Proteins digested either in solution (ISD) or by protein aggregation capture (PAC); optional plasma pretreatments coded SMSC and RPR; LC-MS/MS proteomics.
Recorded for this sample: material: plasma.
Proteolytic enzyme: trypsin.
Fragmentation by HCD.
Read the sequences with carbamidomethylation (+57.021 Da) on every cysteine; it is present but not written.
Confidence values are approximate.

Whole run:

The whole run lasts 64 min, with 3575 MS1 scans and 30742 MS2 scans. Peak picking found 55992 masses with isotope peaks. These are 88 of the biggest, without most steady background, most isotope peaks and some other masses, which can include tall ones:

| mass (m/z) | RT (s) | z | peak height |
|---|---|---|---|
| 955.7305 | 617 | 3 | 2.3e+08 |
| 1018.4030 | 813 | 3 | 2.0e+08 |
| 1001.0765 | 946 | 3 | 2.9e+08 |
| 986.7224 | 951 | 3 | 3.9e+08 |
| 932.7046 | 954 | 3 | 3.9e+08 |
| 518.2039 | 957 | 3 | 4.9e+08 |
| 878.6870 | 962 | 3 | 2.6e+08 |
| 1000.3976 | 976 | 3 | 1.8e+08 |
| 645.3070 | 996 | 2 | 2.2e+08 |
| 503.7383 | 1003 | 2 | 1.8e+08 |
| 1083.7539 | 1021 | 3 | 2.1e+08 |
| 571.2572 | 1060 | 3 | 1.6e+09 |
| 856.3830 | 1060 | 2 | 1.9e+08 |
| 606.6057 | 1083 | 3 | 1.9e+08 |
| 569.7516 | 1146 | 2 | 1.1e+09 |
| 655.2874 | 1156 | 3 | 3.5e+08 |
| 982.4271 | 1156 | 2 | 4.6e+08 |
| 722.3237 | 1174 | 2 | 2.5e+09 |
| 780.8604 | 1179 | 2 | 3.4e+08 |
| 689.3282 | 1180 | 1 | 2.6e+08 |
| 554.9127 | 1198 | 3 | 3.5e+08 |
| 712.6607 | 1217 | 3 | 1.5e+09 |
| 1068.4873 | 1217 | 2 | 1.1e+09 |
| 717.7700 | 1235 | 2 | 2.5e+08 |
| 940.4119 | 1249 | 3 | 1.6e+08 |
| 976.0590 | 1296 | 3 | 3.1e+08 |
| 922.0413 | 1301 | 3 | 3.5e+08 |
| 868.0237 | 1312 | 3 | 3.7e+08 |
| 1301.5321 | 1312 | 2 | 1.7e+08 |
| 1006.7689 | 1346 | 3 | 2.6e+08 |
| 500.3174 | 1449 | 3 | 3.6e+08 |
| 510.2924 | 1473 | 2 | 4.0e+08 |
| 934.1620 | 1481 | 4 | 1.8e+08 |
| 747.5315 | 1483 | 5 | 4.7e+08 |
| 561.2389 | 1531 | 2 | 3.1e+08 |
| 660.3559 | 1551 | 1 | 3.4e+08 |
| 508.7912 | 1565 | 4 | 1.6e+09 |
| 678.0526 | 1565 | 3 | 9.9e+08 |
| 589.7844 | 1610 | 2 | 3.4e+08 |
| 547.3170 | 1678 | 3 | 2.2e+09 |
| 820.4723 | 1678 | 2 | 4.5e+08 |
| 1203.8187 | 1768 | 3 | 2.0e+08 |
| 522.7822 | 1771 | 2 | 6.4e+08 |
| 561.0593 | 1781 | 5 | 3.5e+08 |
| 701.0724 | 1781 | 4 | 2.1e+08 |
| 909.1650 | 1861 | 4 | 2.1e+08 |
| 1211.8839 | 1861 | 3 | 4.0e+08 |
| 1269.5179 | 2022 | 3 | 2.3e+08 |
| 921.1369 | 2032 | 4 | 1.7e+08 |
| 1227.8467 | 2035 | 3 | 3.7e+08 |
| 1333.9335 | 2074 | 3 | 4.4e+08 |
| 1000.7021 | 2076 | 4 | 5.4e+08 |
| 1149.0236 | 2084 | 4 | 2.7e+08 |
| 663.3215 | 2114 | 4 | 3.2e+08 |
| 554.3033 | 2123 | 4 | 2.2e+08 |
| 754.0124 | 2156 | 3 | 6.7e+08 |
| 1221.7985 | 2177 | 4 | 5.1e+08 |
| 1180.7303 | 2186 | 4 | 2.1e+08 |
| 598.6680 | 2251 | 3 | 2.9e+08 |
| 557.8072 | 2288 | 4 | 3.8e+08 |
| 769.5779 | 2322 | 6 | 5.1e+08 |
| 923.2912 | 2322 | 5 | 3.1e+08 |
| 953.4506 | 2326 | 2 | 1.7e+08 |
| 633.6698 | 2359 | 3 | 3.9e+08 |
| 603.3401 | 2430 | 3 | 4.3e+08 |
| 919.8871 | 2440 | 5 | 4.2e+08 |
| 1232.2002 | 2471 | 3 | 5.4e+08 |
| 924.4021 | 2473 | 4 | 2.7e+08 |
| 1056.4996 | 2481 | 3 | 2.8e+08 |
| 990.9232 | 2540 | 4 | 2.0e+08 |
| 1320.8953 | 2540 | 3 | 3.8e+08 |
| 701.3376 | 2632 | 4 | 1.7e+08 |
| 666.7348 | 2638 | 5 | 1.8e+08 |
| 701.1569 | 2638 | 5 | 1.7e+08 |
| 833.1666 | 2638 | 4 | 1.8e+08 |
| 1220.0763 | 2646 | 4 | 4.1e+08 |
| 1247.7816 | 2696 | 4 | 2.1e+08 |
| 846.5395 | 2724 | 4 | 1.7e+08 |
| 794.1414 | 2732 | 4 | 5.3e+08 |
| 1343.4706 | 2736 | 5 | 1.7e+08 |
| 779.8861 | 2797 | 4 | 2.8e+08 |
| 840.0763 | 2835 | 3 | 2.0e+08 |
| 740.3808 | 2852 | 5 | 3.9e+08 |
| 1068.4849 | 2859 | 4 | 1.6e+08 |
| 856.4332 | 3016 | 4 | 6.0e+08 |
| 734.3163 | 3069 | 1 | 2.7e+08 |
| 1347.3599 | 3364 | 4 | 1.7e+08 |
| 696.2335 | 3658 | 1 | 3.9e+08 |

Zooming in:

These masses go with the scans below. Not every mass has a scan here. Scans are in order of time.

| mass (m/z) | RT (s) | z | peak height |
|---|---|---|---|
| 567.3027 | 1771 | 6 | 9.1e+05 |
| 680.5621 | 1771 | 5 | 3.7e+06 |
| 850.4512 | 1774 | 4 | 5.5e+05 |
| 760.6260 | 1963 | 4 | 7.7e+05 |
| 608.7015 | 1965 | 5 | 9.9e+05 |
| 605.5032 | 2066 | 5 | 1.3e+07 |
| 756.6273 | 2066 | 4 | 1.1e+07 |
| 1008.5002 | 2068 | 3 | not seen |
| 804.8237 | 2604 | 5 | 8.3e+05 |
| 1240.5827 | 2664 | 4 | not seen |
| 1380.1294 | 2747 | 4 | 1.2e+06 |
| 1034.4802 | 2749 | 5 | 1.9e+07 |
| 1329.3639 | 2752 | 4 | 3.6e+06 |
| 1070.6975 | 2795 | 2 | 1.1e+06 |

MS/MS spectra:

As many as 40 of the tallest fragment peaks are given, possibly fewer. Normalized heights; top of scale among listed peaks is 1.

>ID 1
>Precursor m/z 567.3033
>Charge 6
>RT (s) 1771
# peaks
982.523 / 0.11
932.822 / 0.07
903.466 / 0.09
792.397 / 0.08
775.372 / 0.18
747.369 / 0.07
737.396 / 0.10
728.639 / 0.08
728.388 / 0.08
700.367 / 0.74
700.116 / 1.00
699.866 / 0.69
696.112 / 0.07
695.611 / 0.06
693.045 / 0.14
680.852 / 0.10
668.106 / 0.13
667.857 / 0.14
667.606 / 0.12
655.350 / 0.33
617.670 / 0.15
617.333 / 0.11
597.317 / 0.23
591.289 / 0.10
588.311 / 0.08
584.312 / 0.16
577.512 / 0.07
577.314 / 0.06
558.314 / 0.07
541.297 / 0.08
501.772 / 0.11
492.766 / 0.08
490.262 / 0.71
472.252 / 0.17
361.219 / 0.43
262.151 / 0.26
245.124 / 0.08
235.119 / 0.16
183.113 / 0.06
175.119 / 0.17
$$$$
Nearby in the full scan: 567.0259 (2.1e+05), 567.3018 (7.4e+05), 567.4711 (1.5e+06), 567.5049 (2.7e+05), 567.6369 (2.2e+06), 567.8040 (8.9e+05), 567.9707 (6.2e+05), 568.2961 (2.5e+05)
Matched peaks:
y1 +R 175.119
y2 +S 262.151
y3 +V 361.219
y4 +E 490.262
y10²⁺ 597.317
b7 775.372
b8 +K 903.466
b9²⁺ +V 501.772
b10²⁺ +I 558.314
b15³⁺ 541.297
b16³⁺ +E 584.312
b17³⁺ +V 617.333
b18²⁺ +N 982.523
b18³⁺ 655.350
b19³⁺ +L 693.045
b25³⁺ 932.822
y2-NH3 245.124
y4-H2O 472.252
y10-H2O²⁺ 588.311
b9-H2O²⁺ 492.766
int PH 235.119
int PHVQE 591.289
b17³⁺ 13C 617.670
Plausible peptides:
- SPRPSSYKVILGAHQEVNLEPHVQEIEVSR	99%

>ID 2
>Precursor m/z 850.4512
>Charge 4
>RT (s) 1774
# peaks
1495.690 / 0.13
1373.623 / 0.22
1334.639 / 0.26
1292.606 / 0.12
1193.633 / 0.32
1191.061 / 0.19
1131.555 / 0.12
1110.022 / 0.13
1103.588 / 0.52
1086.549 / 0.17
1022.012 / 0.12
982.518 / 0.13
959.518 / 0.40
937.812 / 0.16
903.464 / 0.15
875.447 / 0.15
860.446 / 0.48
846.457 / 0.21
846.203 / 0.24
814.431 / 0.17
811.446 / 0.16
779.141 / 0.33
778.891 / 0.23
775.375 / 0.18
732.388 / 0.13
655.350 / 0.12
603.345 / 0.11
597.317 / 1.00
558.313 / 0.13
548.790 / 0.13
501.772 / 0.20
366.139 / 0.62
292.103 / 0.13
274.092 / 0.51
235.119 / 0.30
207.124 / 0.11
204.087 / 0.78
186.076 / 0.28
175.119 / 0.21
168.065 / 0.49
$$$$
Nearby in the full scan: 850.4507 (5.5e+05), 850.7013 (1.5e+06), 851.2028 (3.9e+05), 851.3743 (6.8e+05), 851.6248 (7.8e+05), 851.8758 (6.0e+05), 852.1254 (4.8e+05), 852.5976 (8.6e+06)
Same neutral mass as scan 1, in a different charge state and at about the same time. Recurring here: that scan's b7, b8, b9²⁺, b10²⁺, b18²⁺, b18³⁺, y1 and y10²⁺.
Matched peaks:
y1 +R 175.119
y5 603.345
y6 +E 732.388
y7 +Q 860.446
y8 +V 959.518
y9²⁺ +H 548.790
y10 +P 1193.633
y10²⁺ 597.317
y17²⁺ 1022.012
b7 775.375
b8 +K 903.464
b9²⁺ +V 501.772
b10²⁺ +I 558.313
b15²⁺ 811.446
b18²⁺ +EVN 982.518
b18³⁺ 655.350
b20²⁺ +LE 1103.588
prec-NH3⁴⁺ 846.203
int PH-CO 207.124
int PH 235.119
prec-NH3⁴⁺ 13C 846.457
Plausible peptides:
- SPRPSSYKVILGAHQEVNLEPHVQEIEVSR	90%

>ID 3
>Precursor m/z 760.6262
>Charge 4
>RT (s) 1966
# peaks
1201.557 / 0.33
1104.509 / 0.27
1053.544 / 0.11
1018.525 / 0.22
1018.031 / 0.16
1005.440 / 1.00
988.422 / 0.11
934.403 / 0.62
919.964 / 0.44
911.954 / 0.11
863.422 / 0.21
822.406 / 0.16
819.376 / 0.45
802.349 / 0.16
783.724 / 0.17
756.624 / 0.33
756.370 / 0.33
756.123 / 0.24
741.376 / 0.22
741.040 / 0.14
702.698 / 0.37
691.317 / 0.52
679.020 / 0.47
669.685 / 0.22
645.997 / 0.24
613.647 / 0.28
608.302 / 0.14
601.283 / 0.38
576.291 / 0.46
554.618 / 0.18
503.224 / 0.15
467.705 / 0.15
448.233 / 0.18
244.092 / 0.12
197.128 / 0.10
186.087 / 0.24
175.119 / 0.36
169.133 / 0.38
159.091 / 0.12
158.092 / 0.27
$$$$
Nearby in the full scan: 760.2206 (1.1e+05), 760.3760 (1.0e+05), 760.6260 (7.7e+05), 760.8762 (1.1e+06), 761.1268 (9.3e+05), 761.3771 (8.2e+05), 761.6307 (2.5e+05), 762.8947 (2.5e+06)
Matched peaks:
y1 +R 175.119
y3 +CI 448.233
y4 +Q 576.291
y5 +D 691.317
y6 +Q 819.376
y7 +D 934.403
y7²⁺ 467.705
y8 +A 1005.440
y8²⁺ 503.224
y9 +V 1104.509
y10 +P 1201.557
y10²⁺ 601.283
y20³⁺ 822.406
b2 +NA 186.087
b14²⁺ 863.422
b15²⁺ +L 919.964
b15³⁺ 613.647
b16³⁺ +P 645.997
b17²⁺ +V 1018.031
b17³⁺ 679.020
b18²⁺ +A 1053.544
b18³⁺ 702.698
b19³⁺ +D 741.040
b20³⁺ +Q 783.724
y6-NH3 802.349
y8-NH3 988.422
a2 158.092
prec-H2O⁴⁺ 756.123
prec-NH3⁴⁺ 756.370
int PV-CO 169.133
int PV 197.128
int DQ 244.092
b19³⁺ 13C 741.376
prec-NH3⁴⁺ 13C 756.624
b17²⁺ 13C 1018.525
Plausible peptides:
- NANFKFTDHLKYVM[Oxidation]LPVADQDQCIR	99%

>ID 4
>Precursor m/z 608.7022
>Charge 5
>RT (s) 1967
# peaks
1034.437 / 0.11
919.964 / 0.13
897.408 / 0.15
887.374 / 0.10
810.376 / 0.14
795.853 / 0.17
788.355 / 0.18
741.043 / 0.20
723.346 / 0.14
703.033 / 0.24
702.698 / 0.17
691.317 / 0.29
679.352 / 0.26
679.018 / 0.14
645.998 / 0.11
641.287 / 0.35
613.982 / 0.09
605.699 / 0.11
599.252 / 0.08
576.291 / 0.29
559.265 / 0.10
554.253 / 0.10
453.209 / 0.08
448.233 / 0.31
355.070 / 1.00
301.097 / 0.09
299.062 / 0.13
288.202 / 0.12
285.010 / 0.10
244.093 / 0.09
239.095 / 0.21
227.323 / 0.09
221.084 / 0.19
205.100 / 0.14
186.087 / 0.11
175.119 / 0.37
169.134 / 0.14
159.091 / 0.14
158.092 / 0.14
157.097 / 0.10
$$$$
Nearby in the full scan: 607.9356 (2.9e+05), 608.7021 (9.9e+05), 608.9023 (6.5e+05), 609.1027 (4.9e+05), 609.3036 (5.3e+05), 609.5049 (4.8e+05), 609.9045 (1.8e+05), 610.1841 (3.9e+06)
Same neutral mass as scan 3, at another charge and at about the same time. Recurring here: scan 3's b16³⁺, b17³⁺, b18³⁺, b19³⁺, y1, y3, y4 and y5.
Matched peaks:
y1 +R 175.119
y2 +I 288.202
y3 +C 448.233
y4 +Q 576.291
y5 +D 691.317
b2 +NA 186.087
b15²⁺ 919.964
b16³⁺ +P 645.998
b17³⁺ +V 679.018
b18³⁺ +A 702.698
b19³⁺ +D 741.043
y4-NH3 559.265
a2 158.092
b17³⁺ 13C 679.352
b18³⁺ 13C 703.033
Plausible peptides:
- NANFKFTDHLKYVM[Oxidation]LPVADQDQCIR	90%

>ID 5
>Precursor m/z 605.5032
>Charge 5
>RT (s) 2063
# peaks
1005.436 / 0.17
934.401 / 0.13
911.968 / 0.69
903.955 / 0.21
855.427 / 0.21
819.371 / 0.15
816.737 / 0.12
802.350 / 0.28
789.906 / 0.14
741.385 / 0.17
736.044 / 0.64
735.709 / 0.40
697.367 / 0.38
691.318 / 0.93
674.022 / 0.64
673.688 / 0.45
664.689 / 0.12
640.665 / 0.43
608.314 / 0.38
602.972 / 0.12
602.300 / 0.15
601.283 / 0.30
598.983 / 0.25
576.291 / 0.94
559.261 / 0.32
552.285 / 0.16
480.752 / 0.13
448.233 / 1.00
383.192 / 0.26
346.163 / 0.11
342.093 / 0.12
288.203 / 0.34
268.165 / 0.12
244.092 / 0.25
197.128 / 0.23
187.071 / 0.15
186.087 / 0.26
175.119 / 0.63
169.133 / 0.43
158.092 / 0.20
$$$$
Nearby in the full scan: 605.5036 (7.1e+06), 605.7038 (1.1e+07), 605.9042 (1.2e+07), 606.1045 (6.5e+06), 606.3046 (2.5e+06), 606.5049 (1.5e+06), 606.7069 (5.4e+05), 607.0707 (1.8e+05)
Against scan 4, this peptide measures about 15.99 Da lighter. The peaks in common include that scan's b2, y1, y2, y3, y4 and y5. Shifted by that mass, divided by the ion's charge: scan 4's b15²⁺ to 911.968, b16³⁺ to 640.665, b17³⁺ to 673.688, b18³⁺ to 697.367, b19³⁺ to 735.709.
Matched peaks:
y1 +R 175.119
y2 +I 288.203
y3 +C 448.233
y4 +Q 576.291
y5 +D 691.318
y5²⁺ 346.163
y6 +Q 819.371
y7 +D 934.401
y8 +A 1005.436
y10²⁺ +PV 601.283
b2 +NA 186.087
b13²⁺ 789.906
b14²⁺ +M 855.427
b15²⁺ +L 911.968
b15³⁺ 608.314
b16³⁺ +P 640.665
b17³⁺ +V 673.688
b18³⁺ +A 697.367
b19³⁺ +D 735.709
b21³⁺ +QD 816.737
y4-NH3 559.261
y6-NH3 802.350
a2 158.092
int PV-CO 169.133
int AD 187.071
int PV 197.128
int DQ 244.092
int PVA 268.165
int PVAD 383.192
b17³⁺ 13C 674.022
b19³⁺ 13C 736.044
Plausible peptides:
- NANFKFTDHLKYVMLPVADQDQCIR	99%

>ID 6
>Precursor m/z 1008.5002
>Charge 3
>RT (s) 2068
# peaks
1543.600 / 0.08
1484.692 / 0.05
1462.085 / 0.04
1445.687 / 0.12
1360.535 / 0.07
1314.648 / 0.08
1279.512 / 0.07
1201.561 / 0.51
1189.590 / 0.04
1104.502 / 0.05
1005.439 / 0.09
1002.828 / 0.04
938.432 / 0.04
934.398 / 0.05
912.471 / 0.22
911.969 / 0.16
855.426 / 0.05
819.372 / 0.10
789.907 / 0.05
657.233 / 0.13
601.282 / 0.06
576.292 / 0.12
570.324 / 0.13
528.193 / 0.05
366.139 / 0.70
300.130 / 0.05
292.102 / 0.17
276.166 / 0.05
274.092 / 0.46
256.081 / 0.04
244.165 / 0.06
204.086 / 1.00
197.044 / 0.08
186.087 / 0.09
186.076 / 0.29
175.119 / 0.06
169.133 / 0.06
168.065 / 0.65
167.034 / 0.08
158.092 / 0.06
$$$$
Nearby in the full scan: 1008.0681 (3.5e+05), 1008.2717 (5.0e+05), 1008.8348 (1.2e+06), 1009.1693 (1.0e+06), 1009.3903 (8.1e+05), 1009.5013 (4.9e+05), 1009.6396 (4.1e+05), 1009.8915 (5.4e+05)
Same neutral mass as scan 5, in a different charge state and at about the same time. The peaks in common include that scan's b14²⁺, b15²⁺, y1, y4, y6, y7, y8 and y10²⁺.
Matched peaks:
y1 +R 175.119
y4 +QCI 576.292
y6 +QD 819.372
y7 +D 934.398
y8 +A 1005.439
y9 +V 1104.502
y10 +P 1201.561
y10²⁺ 601.282
y11 +L 1314.648
y12 +M 1445.687
b2 +NA 186.087
b3 +N 300.130
b8 938.432
b13²⁺ 789.907
b14²⁺ +M 855.426
b15²⁺ +L 911.969
a2 158.092
prec-NH3³⁺ 1002.828
b15²⁺ 13C 912.471
Plausible peptides:
- NANFKFTDHLKYVMLPVADQDQCIR	99%

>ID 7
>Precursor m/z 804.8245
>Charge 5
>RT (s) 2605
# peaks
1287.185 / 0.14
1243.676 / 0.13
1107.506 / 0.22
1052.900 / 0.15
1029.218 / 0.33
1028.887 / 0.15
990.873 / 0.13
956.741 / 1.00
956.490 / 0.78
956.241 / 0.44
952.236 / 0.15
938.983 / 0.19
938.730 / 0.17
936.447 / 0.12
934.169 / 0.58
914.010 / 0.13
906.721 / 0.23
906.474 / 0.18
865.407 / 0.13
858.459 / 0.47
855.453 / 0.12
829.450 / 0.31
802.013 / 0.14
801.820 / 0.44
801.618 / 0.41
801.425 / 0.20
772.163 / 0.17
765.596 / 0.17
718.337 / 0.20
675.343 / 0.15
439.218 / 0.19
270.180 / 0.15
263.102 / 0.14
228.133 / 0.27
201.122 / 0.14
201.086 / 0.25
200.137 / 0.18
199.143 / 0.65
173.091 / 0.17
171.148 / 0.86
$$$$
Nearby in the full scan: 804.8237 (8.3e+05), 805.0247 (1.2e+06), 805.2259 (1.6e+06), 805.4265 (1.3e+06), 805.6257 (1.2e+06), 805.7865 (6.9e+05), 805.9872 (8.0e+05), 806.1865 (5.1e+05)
Matched peaks:
y3 +YEK 439.218
y5 +HV 675.343
y15²⁺ 914.010
y21²⁺ 1243.676
y21³⁺ 829.450
y22²⁺ +S 1287.185
y22³⁺ 858.459
y24³⁺ +NI 934.169
y26³⁺ +GI 990.873
y27³⁺ +N 1028.887
b2 +VV 199.143
b3 +A 270.180
b7 718.337
b8 +F 865.407
b9 +A 936.447
b11 +NG 1107.506
a2 171.148
int AE-CO 173.091
int IN-CO 200.137
int AE 201.086
int IS 201.122
int IN 228.133
int FD 263.102
y27³⁺ 13C 1029.218
Plausible peptides:
- VVAEGFDFANGINISPDGKYVYIAELLAHKIHVYEK	90%

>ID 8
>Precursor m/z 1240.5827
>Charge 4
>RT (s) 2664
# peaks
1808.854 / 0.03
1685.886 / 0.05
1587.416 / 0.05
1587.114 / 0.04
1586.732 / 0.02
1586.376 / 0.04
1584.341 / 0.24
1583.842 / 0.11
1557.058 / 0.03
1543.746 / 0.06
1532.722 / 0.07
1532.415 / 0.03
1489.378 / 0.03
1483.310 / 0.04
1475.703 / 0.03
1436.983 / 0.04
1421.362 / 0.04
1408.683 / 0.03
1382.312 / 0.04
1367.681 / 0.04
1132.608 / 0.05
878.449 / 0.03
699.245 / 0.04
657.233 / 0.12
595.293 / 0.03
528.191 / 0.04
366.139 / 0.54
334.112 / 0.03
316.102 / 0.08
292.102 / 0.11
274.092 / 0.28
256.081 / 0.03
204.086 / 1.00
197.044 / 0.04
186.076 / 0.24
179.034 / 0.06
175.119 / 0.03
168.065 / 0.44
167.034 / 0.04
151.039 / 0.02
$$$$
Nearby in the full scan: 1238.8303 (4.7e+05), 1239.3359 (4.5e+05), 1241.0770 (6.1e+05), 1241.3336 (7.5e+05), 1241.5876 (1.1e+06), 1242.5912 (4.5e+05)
Matched peaks: no assignments
Plausible peptides: no peptide assigned

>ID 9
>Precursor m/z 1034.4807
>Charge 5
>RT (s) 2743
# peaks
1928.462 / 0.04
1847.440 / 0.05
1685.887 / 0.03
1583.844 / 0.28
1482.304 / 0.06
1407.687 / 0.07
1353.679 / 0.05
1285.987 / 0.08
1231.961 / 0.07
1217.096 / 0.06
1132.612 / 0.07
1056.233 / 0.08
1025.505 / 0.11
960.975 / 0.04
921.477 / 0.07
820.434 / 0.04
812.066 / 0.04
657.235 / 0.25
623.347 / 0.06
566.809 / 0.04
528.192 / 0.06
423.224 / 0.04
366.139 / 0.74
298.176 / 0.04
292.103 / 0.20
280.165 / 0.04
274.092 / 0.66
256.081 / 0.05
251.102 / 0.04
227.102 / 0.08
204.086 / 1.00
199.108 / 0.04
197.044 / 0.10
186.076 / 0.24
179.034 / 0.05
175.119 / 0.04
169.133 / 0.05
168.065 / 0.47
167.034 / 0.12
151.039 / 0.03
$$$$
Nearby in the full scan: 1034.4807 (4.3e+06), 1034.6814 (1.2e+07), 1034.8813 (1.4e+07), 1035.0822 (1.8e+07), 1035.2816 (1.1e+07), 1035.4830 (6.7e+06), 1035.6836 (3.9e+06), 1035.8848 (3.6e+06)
Matched peaks: no assignments
Plausible peptides: unknown

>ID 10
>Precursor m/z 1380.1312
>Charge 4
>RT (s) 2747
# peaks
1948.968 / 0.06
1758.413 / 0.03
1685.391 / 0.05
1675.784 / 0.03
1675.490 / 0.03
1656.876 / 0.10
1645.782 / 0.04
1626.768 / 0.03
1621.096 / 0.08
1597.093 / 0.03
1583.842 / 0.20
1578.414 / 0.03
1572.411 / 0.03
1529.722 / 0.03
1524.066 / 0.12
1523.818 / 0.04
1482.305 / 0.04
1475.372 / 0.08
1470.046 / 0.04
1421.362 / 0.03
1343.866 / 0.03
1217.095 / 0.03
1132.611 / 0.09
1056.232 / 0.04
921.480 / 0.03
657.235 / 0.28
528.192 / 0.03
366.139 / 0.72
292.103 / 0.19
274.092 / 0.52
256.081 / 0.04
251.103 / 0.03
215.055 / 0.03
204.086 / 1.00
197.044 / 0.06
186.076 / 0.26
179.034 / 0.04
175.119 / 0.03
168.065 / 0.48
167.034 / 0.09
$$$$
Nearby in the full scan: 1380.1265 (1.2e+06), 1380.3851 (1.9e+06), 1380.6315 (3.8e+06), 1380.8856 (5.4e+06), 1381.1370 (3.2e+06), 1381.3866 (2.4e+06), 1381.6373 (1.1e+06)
Matched peaks: no assignments
Plausible peptides: no peptide assigned

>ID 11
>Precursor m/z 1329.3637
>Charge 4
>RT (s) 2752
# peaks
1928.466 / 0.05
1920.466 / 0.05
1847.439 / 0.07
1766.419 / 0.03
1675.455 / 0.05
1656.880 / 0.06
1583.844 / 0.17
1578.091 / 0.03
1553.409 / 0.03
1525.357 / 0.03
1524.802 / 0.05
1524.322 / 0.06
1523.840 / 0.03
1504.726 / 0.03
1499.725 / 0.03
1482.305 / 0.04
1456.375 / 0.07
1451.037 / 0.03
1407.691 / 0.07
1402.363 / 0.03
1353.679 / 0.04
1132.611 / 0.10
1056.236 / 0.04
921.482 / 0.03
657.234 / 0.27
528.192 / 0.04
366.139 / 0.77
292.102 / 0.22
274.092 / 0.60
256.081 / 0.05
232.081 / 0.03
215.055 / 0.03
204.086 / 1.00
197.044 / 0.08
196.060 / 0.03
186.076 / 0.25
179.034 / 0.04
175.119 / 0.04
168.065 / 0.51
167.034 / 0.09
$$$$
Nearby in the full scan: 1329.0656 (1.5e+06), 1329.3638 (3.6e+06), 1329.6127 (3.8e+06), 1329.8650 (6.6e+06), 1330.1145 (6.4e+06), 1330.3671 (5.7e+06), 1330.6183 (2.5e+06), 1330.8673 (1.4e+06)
Matched peaks: no assignments
Plausible peptides: no confident match

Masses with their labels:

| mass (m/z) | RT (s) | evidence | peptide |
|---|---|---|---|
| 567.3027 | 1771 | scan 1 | SPRPSSYKVILGAHQEVNLEPHVQEIEVSR |
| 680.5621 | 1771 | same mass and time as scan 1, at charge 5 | SPRPSSYKVILGAHQEVNLEPHVQEIEVSR |
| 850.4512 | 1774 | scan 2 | SPRPSSYKVILGAHQEVNLEPHVQEIEVSR |
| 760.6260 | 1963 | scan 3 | NANFKFTDHLKYVM[Oxidation]LPVADQDQCIR |
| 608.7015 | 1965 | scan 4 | NANFKFTDHLKYVM[Oxidation]LPVADQDQCIR |
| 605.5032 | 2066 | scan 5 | NANFKFTDHLKYVMLPVADQDQCIR |
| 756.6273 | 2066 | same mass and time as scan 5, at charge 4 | NANFKFTDHLKYVMLPVADQDQCIR |
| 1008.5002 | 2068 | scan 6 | NANFKFTDHLKYVMLPVADQDQCIR |
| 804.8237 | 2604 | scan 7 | VVAEGFDFANGINISPDGKYVYIAELLAHKIHVYEK |
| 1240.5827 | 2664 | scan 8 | unknown |
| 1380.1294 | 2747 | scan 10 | unknown |
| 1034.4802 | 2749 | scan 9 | unknown |
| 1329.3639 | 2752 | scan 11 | unknown |
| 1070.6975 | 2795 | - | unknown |